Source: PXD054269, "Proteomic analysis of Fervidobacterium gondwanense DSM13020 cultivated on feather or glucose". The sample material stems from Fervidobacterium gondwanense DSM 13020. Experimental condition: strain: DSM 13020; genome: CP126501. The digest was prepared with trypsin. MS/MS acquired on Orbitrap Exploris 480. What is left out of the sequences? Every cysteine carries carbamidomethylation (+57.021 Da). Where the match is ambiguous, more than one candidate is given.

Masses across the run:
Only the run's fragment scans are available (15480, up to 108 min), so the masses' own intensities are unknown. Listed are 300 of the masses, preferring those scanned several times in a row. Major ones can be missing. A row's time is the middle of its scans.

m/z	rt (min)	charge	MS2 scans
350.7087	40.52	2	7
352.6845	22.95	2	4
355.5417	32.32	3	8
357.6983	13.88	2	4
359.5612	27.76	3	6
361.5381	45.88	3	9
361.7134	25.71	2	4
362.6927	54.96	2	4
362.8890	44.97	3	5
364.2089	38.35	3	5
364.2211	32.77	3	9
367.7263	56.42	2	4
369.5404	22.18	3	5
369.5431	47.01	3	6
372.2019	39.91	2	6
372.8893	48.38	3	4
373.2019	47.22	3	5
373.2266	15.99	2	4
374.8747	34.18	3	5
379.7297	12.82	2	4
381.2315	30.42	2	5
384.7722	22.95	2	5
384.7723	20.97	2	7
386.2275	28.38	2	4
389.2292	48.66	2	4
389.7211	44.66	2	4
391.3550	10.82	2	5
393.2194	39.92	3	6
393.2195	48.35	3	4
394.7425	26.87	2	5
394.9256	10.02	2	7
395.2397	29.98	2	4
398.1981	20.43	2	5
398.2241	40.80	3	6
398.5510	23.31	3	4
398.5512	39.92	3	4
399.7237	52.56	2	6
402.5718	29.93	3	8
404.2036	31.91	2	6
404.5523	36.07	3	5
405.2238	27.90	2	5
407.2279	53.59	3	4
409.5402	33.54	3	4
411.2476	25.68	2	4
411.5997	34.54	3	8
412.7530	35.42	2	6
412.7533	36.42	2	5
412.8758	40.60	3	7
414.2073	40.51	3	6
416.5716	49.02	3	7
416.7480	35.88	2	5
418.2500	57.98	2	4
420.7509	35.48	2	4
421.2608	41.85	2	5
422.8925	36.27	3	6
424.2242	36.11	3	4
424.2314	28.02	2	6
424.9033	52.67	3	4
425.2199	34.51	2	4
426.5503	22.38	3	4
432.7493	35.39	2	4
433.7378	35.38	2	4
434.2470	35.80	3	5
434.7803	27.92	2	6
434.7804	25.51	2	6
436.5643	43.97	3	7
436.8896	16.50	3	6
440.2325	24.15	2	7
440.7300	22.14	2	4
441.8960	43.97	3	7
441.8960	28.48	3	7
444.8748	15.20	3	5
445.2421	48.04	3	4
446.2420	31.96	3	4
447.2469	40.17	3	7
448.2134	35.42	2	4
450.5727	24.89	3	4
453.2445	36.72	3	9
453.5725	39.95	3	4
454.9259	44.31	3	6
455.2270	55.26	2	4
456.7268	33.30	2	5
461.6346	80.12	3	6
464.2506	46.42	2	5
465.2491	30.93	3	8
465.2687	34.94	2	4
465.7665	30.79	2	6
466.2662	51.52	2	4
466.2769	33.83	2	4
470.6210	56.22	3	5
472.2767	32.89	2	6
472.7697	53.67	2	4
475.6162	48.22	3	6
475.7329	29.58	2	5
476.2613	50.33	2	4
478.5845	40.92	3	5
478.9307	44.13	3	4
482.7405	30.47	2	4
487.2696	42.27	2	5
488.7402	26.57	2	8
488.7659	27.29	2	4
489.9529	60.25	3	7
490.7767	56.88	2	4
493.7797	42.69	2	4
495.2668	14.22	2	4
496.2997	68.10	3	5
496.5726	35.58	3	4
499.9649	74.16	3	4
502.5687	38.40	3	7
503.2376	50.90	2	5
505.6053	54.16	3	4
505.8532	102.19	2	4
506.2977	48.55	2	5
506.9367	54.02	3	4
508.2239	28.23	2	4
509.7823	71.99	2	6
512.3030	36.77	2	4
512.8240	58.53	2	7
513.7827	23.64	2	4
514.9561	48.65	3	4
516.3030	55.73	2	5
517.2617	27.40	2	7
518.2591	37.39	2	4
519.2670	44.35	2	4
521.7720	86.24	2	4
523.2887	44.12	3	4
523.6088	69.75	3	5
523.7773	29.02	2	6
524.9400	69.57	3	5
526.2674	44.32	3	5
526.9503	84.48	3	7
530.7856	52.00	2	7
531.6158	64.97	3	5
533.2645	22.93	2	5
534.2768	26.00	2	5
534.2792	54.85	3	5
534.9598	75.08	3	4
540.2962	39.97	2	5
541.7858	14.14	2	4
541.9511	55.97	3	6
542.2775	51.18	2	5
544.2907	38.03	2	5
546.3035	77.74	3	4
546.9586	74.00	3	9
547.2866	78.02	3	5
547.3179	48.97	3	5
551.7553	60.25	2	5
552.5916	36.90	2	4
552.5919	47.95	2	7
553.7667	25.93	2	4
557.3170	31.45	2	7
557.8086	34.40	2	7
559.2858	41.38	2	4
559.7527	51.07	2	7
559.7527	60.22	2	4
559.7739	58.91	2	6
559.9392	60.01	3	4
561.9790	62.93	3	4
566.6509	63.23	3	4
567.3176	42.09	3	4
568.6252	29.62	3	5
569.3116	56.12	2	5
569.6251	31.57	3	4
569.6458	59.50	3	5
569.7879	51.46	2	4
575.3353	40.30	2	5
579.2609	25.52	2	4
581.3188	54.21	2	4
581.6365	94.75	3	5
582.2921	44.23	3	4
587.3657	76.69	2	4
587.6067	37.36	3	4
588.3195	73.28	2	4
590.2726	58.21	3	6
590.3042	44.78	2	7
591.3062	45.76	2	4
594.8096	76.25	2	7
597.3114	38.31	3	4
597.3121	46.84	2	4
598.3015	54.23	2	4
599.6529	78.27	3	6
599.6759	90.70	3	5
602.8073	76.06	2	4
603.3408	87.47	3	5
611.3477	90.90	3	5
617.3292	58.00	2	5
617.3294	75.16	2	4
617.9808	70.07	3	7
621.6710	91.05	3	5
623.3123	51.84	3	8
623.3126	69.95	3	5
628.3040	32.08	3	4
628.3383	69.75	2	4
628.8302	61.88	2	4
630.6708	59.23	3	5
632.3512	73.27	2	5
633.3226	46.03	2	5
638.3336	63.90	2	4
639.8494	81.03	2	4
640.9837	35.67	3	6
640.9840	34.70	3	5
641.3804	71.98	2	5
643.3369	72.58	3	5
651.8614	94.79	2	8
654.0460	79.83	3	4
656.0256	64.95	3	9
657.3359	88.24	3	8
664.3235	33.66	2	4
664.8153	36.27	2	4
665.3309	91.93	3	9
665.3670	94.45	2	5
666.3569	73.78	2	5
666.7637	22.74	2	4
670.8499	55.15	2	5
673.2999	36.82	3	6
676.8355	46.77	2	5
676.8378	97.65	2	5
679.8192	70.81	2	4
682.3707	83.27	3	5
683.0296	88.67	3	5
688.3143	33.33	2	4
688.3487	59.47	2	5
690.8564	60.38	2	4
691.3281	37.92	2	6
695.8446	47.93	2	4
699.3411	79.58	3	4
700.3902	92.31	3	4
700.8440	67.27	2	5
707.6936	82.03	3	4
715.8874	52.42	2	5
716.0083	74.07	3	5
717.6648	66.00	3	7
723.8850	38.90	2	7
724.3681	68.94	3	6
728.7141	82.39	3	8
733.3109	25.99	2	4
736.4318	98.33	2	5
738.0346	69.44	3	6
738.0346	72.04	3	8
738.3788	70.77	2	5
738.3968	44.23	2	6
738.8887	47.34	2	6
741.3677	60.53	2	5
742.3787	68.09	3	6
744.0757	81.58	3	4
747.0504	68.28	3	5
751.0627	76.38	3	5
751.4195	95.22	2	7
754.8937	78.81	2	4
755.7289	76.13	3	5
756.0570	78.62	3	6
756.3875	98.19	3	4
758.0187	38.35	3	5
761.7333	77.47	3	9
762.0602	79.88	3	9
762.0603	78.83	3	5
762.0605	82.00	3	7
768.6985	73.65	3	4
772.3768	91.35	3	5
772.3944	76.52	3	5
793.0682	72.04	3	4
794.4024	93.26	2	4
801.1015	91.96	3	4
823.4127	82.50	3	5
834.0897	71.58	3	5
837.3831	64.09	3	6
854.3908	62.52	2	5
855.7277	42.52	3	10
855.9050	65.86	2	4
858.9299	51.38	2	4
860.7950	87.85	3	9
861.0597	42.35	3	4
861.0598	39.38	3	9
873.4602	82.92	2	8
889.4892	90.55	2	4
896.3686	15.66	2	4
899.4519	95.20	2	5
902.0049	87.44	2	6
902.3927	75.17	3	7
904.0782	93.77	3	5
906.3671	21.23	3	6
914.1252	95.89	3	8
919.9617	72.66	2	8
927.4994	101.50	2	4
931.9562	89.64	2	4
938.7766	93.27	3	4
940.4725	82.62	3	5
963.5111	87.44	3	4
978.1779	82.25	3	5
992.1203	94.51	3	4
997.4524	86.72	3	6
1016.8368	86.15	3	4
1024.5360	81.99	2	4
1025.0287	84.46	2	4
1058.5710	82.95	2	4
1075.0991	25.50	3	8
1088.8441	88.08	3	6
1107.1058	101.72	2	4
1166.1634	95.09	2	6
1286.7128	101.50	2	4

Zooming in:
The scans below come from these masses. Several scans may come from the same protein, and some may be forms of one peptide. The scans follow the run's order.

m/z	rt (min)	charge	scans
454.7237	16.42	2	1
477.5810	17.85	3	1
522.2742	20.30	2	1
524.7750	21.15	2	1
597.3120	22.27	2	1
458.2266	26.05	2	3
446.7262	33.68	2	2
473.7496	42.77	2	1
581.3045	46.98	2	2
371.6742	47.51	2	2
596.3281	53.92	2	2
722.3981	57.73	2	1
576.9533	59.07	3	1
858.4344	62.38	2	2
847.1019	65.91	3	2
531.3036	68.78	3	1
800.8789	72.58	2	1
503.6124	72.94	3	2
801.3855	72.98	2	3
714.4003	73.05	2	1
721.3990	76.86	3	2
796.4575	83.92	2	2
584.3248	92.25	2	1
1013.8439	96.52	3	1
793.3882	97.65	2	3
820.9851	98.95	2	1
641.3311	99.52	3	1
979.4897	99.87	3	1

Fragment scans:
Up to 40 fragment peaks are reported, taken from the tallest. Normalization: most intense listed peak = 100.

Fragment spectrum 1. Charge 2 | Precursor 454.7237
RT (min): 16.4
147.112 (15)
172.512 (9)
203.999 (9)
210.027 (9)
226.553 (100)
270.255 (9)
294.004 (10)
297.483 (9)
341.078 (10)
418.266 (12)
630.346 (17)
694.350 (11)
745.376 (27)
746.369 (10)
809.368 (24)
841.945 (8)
Top candidate: VDM[Oxidation]ESAIK
Est. probability: 99%
Other contenders: nothing close
Source protein: Carbohydrate ABC transporter substrate-binding protein, CUT1 family (SAMN02745226_01350, A0A1M7SYG6)
Annotated peaks: y1 147.112 | y4 418.266 | y6-CH4SO 630.346 | y6 694.350 | y7-CH4SO 745.376 | y7 809.368

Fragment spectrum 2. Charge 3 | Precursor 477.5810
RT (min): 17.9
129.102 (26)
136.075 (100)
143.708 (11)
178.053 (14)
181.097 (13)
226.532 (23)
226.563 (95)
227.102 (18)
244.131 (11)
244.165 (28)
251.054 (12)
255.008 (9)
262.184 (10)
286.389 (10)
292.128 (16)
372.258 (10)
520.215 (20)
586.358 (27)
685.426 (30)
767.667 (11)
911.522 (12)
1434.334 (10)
Top candidate: YQGGNPEVVDKPK
Est. probability: 99%
Other contenders: nothing close
Source protein: Pyrimidine-nucleoside phosphorylase (SAMN02745226_00145, A0A1M7RU53)
Annotated peaks: y1-H2O 129.102 | Y immonium 136.075 | internal PE 227.102 | internal DK 244.131 | y2 244.165 | b2 292.128 | y3 372.258 | b5 520.215 | y5 586.358 | y6 685.426 | y8 911.522

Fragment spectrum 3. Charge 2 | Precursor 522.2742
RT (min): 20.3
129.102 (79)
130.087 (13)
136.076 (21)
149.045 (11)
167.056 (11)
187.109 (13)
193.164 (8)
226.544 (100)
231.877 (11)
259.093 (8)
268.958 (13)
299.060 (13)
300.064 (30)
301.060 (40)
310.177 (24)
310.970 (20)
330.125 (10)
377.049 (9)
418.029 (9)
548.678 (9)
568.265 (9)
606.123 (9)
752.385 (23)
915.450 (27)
Top candidate: KYLAEEYK
Est. probability: 99%
Other contenders: nothing close
Source protein: Carbohydrate ABC transporter substrate-binding protein, CUT1 family (SAMN02745226_01350, A0A1M7SYG6)
Annotated peaks: y1-H2O 129.102 | y1-NH3 130.087 | Y immonium 136.076 | y2 310.177 | y4 568.265 | y6 752.385 | y7 915.450

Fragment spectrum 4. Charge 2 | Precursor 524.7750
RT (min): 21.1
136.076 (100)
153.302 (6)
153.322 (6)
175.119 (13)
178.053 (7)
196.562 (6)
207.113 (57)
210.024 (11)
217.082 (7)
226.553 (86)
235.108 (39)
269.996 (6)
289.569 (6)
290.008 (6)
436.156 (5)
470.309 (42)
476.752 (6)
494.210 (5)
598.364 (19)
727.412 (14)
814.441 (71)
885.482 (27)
Top candidate: YASEQPVVR
Est. probability: 99%
Other contenders: nothing close
Source protein: L-glutamate gamma-semialdehyde dehydrogenase (SAMN02745226_00308, A0A1M7RXH5)
Annotated peaks: Y immonium 136.076 | y1 175.119 | a2 207.113 | internal SE 217.082 | b2 235.108 | y4 470.309 | y5 598.364 | y6 727.412 | y7 814.441 | y8 885.482

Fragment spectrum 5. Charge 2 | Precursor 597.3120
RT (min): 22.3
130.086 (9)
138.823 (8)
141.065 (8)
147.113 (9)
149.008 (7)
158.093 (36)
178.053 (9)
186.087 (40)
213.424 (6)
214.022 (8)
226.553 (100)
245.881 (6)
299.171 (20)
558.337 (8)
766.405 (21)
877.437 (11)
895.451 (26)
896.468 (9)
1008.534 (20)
Top candidate: NALESGKAFEK
Est. probability: 90%
Other contenders: nothing close
Source protein: Pyrimidine-nucleoside phosphorylase (SAMN02745226_00145, A0A1M7RU53)
Annotated peaks: y1-NH3 130.086 | y1 147.113 | a2 158.093 | b2 186.087 | b3 299.171 | y7 766.405 | y8-H2O 877.437 | y8 895.451 | y9 1008.534

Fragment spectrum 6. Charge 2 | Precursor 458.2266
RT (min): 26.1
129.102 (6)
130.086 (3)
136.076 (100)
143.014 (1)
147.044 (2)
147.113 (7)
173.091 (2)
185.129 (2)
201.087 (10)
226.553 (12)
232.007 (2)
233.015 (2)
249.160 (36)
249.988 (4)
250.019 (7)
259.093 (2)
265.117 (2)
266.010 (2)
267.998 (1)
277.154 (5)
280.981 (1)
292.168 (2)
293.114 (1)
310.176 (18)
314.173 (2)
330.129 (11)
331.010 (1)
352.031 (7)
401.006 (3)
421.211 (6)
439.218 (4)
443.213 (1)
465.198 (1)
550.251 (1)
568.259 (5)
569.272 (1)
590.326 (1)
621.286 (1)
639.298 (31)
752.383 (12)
Against scan 3, the neutral mass is about 128.10 Da lighter. The peaks in common include that scan's y2, y4 and y6.
Top candidate: YLAEEYK
Est. probability: 99%
Other contenders: nothing close
Source protein: Carbohydrate ABC transporter substrate-binding protein, CUT1 family (SAMN02745226_01350, A0A1M7SYG6)
Annotated peaks: y1-H2O 129.102 | y1-NH3 130.086 | Y immonium 136.076 | y1 147.113 | internal AE-CO 173.091 | internal LA 185.129 | internal AE 201.087 | a2 249.160 | internal EE 259.093 | internal EY-CO 265.117 | b2 277.154 | y2-H2O 292.168 | internal EY 293.114 | y2 310.176 | internal LAE 314.173 | internal AEE 330.129 | y3-H2O 421.211 | y3 439.218 | internal LAEE 443.213 | y4-H2O 550.251 | y4 568.259 | y5-H2O 621.286 | y5 639.298 | y6 752.383

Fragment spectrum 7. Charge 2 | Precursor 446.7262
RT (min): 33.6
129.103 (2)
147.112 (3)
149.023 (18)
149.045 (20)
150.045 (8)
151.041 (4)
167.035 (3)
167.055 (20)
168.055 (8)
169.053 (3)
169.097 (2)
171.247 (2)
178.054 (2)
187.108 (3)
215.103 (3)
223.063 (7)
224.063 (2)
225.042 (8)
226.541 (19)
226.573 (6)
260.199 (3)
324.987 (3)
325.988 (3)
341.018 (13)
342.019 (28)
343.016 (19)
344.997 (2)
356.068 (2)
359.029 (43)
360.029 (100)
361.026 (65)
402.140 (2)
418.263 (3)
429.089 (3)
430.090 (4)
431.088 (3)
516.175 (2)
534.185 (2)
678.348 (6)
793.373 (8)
Relative to scan 1, this peptide measures about 16.00 Da lighter. Shared peaks include that scan's y1 and y4. Moved by the same mass: that scan's y6 to 678.348, y7 to 793.373.
Top candidate: VDMESAIK
Est. probability: 90%
Other contenders: nothing close
Source protein: Carbohydrate ABC transporter substrate-binding protein, CUT1 family (SAMN02745226_01350, A0A1M7SYG6)
Annotated peaks: y1-H2O 129.103 | y1 147.112 | a2 187.108 | b2 215.103 | y2 260.199 | y4 418.263 | y6 678.348 | y7 793.373

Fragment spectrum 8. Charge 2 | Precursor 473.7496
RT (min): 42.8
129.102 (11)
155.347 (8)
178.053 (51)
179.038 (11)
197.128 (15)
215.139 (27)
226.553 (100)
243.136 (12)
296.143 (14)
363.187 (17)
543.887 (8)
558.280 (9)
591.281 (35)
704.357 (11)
Top candidate: EILPMTDK
Est. probability: 90%
Other contenders: nothing close
Source protein: Pyrimidine-nucleoside phosphorylase (SAMN02745226_00145, A0A1M7RU53)
Annotated peaks: y1-H2O 129.102 | a2 215.139 | b2 243.136 | y5++ 296.143 | y3 363.187 | y5 591.281 | y6 704.357

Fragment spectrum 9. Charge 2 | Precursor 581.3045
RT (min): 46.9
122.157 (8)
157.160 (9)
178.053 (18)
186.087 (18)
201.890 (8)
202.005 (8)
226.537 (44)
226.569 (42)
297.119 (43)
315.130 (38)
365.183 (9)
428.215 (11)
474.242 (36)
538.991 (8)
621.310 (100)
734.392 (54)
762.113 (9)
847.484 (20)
Top candidate: EGQLIFGGNAR
Est. probability: 90%
Other contenders: nothing close
Source protein: L-glutamate gamma-semialdehyde dehydrogenase (SAMN02745226_00308, A0A1M7RXH5)
Annotated peaks: internal GQ 186.087 | b3-H2O 297.119 | b3 315.130 | b4 428.215 | y5 474.242 | y6 621.310 | y7 734.392 | y8 847.484

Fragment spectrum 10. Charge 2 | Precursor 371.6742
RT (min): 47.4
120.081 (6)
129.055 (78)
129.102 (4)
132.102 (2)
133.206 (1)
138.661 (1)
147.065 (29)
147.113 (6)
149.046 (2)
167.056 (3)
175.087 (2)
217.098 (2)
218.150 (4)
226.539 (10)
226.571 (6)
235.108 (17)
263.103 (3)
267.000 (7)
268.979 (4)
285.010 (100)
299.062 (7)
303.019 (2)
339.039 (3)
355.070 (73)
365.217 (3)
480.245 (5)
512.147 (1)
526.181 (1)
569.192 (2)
Top candidate: unassigned

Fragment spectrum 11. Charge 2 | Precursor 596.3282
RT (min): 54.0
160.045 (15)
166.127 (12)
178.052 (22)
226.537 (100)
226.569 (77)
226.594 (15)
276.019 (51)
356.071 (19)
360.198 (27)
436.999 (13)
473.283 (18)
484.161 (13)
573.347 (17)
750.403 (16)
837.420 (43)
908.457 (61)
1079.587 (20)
Top candidate: IGIASNYLGAGR
Est. probability: 90%
Other contenders: nothing close
Source protein: Pyrimidine-nucleoside phosphorylase (SAMN02745226_00145, A0A1M7RU53)
Annotated peaks: y4 360.198 | y5 473.283 | y8 837.420 | y9 908.457

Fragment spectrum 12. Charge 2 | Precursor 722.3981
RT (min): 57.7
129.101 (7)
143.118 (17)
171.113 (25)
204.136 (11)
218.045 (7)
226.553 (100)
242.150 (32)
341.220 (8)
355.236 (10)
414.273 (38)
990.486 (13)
Top candidate: AVAVLTNM[Oxidation]DVPLGK
Est. probability: 90%
Other contenders: nothing close
Source protein: Pyrimidine-nucleoside phosphorylase (SAMN02745226_00145, A0A1M7RU53)
Annotated peaks: y1-H2O 129.101 | a2 143.118 | b2 171.113 | y2 204.136 | b3 242.150 | b4 341.220 | y4 414.273 | y9 990.486

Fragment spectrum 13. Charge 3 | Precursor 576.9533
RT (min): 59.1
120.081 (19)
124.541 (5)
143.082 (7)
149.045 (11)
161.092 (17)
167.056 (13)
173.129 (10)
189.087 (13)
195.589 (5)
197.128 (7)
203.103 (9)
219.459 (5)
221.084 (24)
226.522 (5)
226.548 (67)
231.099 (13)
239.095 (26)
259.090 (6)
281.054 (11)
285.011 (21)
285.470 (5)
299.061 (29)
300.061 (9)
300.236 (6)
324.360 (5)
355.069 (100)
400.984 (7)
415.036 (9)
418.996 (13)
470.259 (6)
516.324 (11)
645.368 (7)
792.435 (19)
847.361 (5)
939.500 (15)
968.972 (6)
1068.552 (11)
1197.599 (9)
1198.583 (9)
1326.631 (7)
Top candidate: TSLTEEEFFENVRK
Est. probability: 99%
Other contenders: nothing close
Source protein: Pyrimidine-nucleoside phosphorylase (SAMN02745226_00145, A0A1M7RU53)
Annotated peaks: F immonium 120.081 | a2 161.092 | b2 189.087 | y7++ 470.259 | y4 516.324 | y5 645.368 | y6 792.435 | y7 939.500 | y8 1068.552 | y9 1197.599 | y10 1326.631

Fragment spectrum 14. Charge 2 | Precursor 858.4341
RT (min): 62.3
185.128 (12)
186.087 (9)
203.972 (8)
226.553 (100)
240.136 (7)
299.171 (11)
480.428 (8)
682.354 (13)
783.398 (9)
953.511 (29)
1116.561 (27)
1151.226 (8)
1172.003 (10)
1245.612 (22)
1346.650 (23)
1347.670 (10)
Top candidate: IANATEYGLTGSLYSR
Est. probability: 99%
Other contenders: nothing close
Source protein: L-glutamate gamma-semialdehyde dehydrogenase (SAMN02745226_00308, A0A1M7RXH5)
Annotated peaks: b2 185.128 | internal AN 186.087 | b3 299.171 | y6 682.354 | y7 783.398 | y9 953.511 | y10 1116.561 | y11 1245.612 | y12 1346.650

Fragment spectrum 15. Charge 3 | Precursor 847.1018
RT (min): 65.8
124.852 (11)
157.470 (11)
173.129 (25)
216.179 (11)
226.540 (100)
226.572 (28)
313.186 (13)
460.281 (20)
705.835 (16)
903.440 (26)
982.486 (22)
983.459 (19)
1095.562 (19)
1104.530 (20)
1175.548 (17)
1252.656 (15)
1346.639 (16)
Top candidate: SINPSKPEEIVGIANSANEELAEK
Est. probability: 90%
Other contenders: nothing close
Source protein: L-glutamate gamma-semialdehyde dehydrogenase (SAMN02745226_00308, A0A1M7RXH5)
Annotated peaks: a2 173.129 | internal PSK 313.186 | y4 460.281 | y8 903.440 | b9 982.486 | b10 1095.562 | y10 1104.530 | y11 1175.548

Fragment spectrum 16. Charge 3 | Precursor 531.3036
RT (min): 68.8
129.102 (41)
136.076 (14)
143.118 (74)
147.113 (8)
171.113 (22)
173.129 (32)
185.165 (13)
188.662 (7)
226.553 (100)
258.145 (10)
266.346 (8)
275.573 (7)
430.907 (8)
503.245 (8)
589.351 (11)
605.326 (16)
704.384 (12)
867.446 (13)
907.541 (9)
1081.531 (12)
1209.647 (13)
Top candidate: AVIVKDVYDTLVEK
Est. probability: 99%
Other contenders: nothing close
Source protein: L-glutamate gamma-semialdehyde dehydrogenase (SAMN02745226_00308, A0A1M7RXH5)
Annotated peaks: y1-H2O 129.102 | Y immonium 136.076 | a2 143.118 | y1 147.113 | b2 171.113 | y2-H2O 258.145 | y5 589.351 | y10++ 605.326 | y6 704.384 | y7 867.446 | y9 1081.531 | y10 1209.647

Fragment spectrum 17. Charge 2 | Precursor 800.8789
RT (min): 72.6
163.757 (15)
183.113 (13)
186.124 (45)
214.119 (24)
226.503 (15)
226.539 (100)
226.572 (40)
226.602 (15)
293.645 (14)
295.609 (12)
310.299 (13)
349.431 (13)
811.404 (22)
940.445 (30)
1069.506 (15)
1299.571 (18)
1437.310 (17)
Compared with scan 13, this peptide measures about 128.09 Da lighter. Shifted by that mass: that scan's y7 to 811.404 (y6 here), y8 to 940.445 (y7 here), y9 to 1069.506 (y8 here).
Top candidate: TSLTEEEFFENVR
Est. probability: 90%
Other contenders: nothing close
Source protein: Pyrimidine-nucleoside phosphorylase (SAMN02745226_00145, A0A1M7RU53)
Annotated peaks: y6 811.404 | y7 940.445 | y8 1069.506 | y10 1299.571

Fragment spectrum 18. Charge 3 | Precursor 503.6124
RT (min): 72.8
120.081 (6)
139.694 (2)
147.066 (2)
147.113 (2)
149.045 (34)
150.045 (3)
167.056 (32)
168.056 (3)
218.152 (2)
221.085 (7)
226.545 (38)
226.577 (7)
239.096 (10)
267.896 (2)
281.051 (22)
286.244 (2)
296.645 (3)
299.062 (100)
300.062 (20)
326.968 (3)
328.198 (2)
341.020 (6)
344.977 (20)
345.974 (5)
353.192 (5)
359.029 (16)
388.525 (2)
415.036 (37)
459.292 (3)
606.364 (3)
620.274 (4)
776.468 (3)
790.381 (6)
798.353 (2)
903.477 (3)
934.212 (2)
Top candidate: AGGRDYLGLFLQAK
Est. probability: 90%
Other contenders: nothing close
Source protein: L-glutamate gamma-semialdehyde dehydrogenase (SAMN02745226_00308, A0A1M7RXH5)
Annotated peaks: F immonium 120.081 | y1 147.113 | y2 218.152 | y3-H2O 328.198 | y4 459.292 | y5 606.364 | b6 620.274 | y7 776.468 | b8 790.381 | b9 903.477

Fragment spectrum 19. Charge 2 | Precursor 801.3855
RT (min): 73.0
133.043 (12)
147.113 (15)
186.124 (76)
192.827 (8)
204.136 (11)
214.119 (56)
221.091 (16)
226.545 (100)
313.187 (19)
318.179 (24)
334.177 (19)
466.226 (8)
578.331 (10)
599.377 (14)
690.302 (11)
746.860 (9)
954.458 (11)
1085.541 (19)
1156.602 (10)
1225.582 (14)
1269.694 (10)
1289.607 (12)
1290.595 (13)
Top candidate: NVVSTM[Oxidation]FNDFINGK
Est. probability: 99%
Other contenders: nothing close
Source protein: Carbohydrate ABC transporter substrate-binding protein, CUT1 family (SAMN02745226_01350, A0A1M7SYG6)
Annotated peaks: y1 147.113 | a2 186.124 | y2 204.136 | b2 214.119 | b3 313.187 | y3 318.179 | y5 578.331 | y8 954.458 | y11-CH4SO 1225.582 | y11 1289.607

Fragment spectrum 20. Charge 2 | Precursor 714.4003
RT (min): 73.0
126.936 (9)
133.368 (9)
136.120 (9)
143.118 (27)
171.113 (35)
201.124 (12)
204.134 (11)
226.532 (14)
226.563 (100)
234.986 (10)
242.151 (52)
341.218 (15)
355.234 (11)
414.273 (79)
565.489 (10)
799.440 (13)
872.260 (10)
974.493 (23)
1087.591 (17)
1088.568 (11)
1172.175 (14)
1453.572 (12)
Relative to scan 12, this peptide measures about 16.00 Da lighter. The peaks in common include scan 12's b2, b3, b4, y2 and y4. Moved by the same mass: scan 12's y9 to 974.493.
Top candidate: AVAVLTNMDVPLGK
Est. probability: 90%
Other contenders: nothing close
Source protein: Pyrimidine-nucleoside phosphorylase (SAMN02745226_00145, A0A1M7RU53)
Annotated peaks: a2 143.118 | b2 171.113 | y2 204.134 | b3 242.151 | b4 341.218 | y4 414.273 | y9 974.493 | y10 1087.591

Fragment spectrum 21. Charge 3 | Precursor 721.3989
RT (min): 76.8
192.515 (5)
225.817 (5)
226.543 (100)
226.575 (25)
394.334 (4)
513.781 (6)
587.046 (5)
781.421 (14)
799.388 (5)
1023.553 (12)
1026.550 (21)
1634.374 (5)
Top candidate: NAAKADPLLEIPLQQIDNAK
Est. probability: 60%
Other contenders: nothing close
Source protein: Carbohydrate ABC transporter substrate-binding protein, CUT1 family (SAMN02745226_01350, A0A1M7SYG6), if the peptide is right
Annotated peaks: y9++ 513.781 | b8 781.421 | y7-NH3 799.388 | b10 1023.553 | y9 1026.550

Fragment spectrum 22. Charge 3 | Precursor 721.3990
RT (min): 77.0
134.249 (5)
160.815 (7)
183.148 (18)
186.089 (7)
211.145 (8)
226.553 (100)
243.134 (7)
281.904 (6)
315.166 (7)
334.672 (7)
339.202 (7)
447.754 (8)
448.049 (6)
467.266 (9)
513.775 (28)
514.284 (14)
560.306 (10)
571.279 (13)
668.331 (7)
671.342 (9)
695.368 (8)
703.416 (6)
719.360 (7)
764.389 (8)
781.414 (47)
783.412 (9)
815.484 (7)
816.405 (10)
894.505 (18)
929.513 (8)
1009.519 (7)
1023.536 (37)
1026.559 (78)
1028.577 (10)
Top candidate: NAAKADPLLEIPLQQIDNAK
Est. probability: 99%
Other contenders: nothing close
Source protein: Carbohydrate ABC transporter substrate-binding protein, CUT1 family (SAMN02745226_01350, A0A1M7SYG6)
Annotated peaks: internal PL-CO 183.148 | b2 186.089 | internal PL 211.145 | internal LE 243.134 | y3-NH3 315.166 | b7++ 334.672 | internal PLQ 339.202 | b9++ 447.754 | y9++ 513.775 | y5 560.306 | b6 571.279 | b7 668.331 | y6-NH3 671.342 | internal PLQQID 695.368 | b8-NH3 764.389 | b8 781.414 | y7 816.405 | b9 894.505 | y8 929.513 | y9-NH3 1009.519 | b10 1023.536 | y9 1026.559

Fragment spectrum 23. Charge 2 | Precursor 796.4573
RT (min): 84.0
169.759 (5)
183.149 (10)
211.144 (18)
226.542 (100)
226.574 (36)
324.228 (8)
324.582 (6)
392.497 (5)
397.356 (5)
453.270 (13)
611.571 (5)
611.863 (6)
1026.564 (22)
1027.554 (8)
Relative to scan 22, this peptide measures about 570.28 Da lighter. Recurring here: that scan's y9. Shifted by that mass: scan 22's b8 to 211.144 (b2 here), b9 to 324.228 (b3 here), b10 to 453.270 (b4 here).
Top candidate: PLLEIPLQQIDNAK
Est. probability: 90%
Other contenders: nothing close
Source protein: Carbohydrate ABC transporter substrate-binding protein, CUT1 family (SAMN02745226_01350, A0A1M7SYG6)
Annotated peaks: a2 183.149 | b2 211.144 | b3 324.228 | b4 453.270 | y9 1026.564

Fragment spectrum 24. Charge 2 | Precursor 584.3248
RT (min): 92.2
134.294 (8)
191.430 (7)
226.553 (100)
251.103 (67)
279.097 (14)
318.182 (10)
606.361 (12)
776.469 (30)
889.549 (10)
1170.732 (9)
Against scan 18, the neutral mass is about 341.18 Da lighter. Shared peaks include scan 18's y5 and y7. Moved by the same mass: scan 18's b6 to 279.097 (b2 here).
Top candidate: DYLGLFLQAK
Est. probability: 90%
Other contenders: nothing close
Source protein: L-glutamate gamma-semialdehyde dehydrogenase (SAMN02745226_00308, A0A1M7RXH5)
Annotated peaks: a2 251.103 | b2 279.097 | internal GLF 318.182 | y5 606.361 | y7 776.469 | y8 889.549

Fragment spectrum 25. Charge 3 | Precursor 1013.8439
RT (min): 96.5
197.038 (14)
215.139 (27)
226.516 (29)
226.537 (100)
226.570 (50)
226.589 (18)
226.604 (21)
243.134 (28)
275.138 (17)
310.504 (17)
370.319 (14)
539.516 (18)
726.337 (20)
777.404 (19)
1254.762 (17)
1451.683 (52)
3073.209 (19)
Top candidate: EILPMTDKIVEFTAPEDGYITAIDTEK
Est. probability: 60%
Other contenders: nothing close
Source protein: Pyrimidine-nucleoside phosphorylase (SAMN02745226_00145, A0A1M7RU53), if the peptide is right
Annotated peaks: a2 215.139 | b2 243.134 | y13++ 726.337 | y7 777.404 | y13 1451.683

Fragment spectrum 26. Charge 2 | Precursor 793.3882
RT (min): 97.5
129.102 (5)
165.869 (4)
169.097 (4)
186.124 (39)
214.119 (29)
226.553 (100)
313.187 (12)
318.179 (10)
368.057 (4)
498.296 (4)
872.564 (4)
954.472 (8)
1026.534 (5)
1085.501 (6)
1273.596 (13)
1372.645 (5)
Against scan 19, this peptide measures about 15.99 Da lighter. The peaks in common include that scan's b2, b3, y3 and y8. Moved by the same mass: that scan's y11 to 1273.596.
Top candidate: NVVSTMFNDFINGK
Est. probability: 90%
Other contenders: nothing close
Source protein: Carbohydrate ABC transporter substrate-binding protein, CUT1 family (SAMN02745226_01350, A0A1M7SYG6)
Annotated peaks: y1-H2O 129.102 | a2 186.124 | b2 214.119 | b3 313.187 | y3 318.179 | y8 954.472 | y9 1085.501 | y11 1273.596 | y12 1372.645

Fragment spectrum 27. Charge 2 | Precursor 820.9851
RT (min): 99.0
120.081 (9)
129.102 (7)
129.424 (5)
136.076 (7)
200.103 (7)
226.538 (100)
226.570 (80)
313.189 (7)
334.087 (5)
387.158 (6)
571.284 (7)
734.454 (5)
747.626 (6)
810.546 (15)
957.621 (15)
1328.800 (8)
Top candidate: IAQEEIFGPVLAIIK
Est. probability: 60%
Other contenders: nothing close
Source protein: L-glutamate gamma-semialdehyde dehydrogenase (SAMN02745226_00308, A0A1M7RXH5), if the peptide is right
Annotated peaks: F immonium 120.081 | y1-H2O 129.102 | b3 313.189 | y8 810.546 | y9 957.621 | y12 1328.800

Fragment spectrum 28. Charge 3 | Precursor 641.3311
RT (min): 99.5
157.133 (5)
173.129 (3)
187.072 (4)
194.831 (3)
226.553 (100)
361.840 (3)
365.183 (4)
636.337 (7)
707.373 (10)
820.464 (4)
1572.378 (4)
Top candidate: DATATVDEVSLIAASIMSK
Est. probability: 90%
Other contenders: nothing close
Source protein: Pyrimidine-nucleoside phosphorylase (SAMN02745226_00145, A0A1M7RU53)
Annotated peaks: b2 187.072 | y3 365.183 | y6 636.337 | y7 707.373 | y8 820.464

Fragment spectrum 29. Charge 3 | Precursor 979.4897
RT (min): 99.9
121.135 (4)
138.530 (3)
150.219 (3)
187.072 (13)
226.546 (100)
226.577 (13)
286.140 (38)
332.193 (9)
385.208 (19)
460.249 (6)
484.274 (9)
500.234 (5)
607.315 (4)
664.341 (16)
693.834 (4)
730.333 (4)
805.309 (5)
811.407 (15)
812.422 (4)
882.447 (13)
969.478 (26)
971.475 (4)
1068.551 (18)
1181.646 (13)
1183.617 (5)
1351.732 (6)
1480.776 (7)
Top candidate: DAVVVDETADLDAAAEGIIVSAFGFQGQK
Est. probability: 99%
Other contenders: nothing close
Source protein: L-glutamate gamma-semialdehyde dehydrogenase (SAMN02745226_00308, A0A1M7RXH5)
Annotated peaks: b2 187.072 | b3 286.140 | y3 332.193 | b4 385.208 | y4 460.249 | b5 484.274 | y5 607.315 | y6 664.341 | y7 811.407 | y8 882.447 | y9 969.478 | y10 1068.551 | y11 1181.646 | y13 1351.732 | y14 1480.776

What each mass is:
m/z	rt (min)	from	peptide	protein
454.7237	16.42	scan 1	VDM[Oxidation]ESAIK	Carbohydrate ABC transporter substrate-binding protein, CUT1 family (A0A1M7SYG6)
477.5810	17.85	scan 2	YQGGNPEVVDKPK	Pyrimidine-nucleoside phosphorylase (A0A1M7RU53)
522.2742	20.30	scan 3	KYLAEEYK	Carbohydrate ABC transporter substrate-binding protein, CUT1 family (A0A1M7SYG6)
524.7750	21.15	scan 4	YASEQPVVR	L-glutamate gamma-semialdehyde dehydrogenase (A0A1M7RXH5)
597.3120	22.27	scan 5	NALESGKAFEK	Pyrimidine-nucleoside phosphorylase (A0A1M7RU53)
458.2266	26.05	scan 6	YLAEEYK	Carbohydrate ABC transporter substrate-binding protein, CUT1 family (A0A1M7SYG6)
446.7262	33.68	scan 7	VDMESAIK	Carbohydrate ABC transporter substrate-binding protein, CUT1 family (A0A1M7SYG6)
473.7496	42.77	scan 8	EILPMTDK	Pyrimidine-nucleoside phosphorylase (A0A1M7RU53)
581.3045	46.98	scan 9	EGQLIFGGNAR	L-glutamate gamma-semialdehyde dehydrogenase (A0A1M7RXH5)
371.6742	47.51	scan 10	unknown	-
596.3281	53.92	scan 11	IGIASNYLGAGR	Pyrimidine-nucleoside phosphorylase (A0A1M7RU53)
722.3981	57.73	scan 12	AVAVLTNM[Oxidation]DVPLGK	Pyrimidine-nucleoside phosphorylase (A0A1M7RU53)
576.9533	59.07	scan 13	TSLTEEEFFENVRK	Pyrimidine-nucleoside phosphorylase (A0A1M7RU53)
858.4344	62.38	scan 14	IANATEYGLTGSLYSR	L-glutamate gamma-semialdehyde dehydrogenase (A0A1M7RXH5)
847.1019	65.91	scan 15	SINPSKPEEIVGIANSANEELAEK	L-glutamate gamma-semialdehyde dehydrogenase (A0A1M7RXH5)
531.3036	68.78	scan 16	AVIVKDVYDTLVEK	L-glutamate gamma-semialdehyde dehydrogenase (A0A1M7RXH5)
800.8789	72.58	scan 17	TSLTEEEFFENVR	Pyrimidine-nucleoside phosphorylase (A0A1M7RU53)
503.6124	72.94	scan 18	AGGRDYLGLFLQAK	L-glutamate gamma-semialdehyde dehydrogenase (A0A1M7RXH5)
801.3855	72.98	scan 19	NVVSTM[Oxidation]FNDFINGK	Carbohydrate ABC transporter substrate-binding protein, CUT1 family (A0A1M7SYG6)
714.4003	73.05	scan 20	AVAVLTNMDVPLGK	Pyrimidine-nucleoside phosphorylase (A0A1M7RU53)
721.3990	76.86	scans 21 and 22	NAAKADPLLEIPLQQIDNAK	Carbohydrate ABC transporter substrate-binding protein, CUT1 family (A0A1M7SYG6)
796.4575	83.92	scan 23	PLLEIPLQQIDNAK	Carbohydrate ABC transporter substrate-binding protein, CUT1 family (A0A1M7SYG6)
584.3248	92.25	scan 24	DYLGLFLQAK	L-glutamate gamma-semialdehyde dehydrogenase (A0A1M7RXH5)
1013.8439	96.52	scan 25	EILPMTDKIVEFTAPEDGYITAIDTEK (uncertain)	Pyrimidine-nucleoside phosphorylase (A0A1M7RU53), if the peptide is right
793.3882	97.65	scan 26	NVVSTMFNDFINGK	Carbohydrate ABC transporter substrate-binding protein, CUT1 family (A0A1M7SYG6)
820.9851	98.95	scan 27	IAQEEIFGPVLAIIK (uncertain)	L-glutamate gamma-semialdehyde dehydrogenase (A0A1M7RXH5), if the peptide is right
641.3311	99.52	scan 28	DATATVDEVSLIAASIMSK	Pyrimidine-nucleoside phosphorylase (A0A1M7RU53)
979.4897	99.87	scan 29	DAVVVDETADLDAAAEGIIVSAFGFQGQK	L-glutamate gamma-semialdehyde dehydrogenase (A0A1M7RXH5)

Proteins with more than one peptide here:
- Scans 1, 3, 6, 7, 19, 22, 23 and 26: 6 peptides of Carbohydrate ABC transporter substrate-binding protein, CUT1 family (SAMN02745226_01350, A0A1M7SYG6). These scans cover residues 351-370, 383-404 and 412-419 of its 419 residues. Scan 21 may belong here too.
- Scans 2, 5, 8, 11, 12, 13, 17, 20 and 28: 8 peptides of Pyrimidine-nucleoside phosphorylase (SAMN02745226_00145, A0A1M7RU53). These scans cover residues 132-145, 169-187, 232-245, 297-307, 314-334 and 354-365 of its 434 residues. Scan 25 may belong here too.
- Scans 4, 9, 14, 15, 16, 18, 24 and 29: 8 peptides of L-glutamate gamma-semialdehyde dehydrogenase (SAMN02745226_00308, A0A1M7RXH5). These scans cover residues 62-85, 159-167, 299-327, 334-347, 389-399, 445-460 and 505-518 of its 524 residues. Scan 27 may belong here too.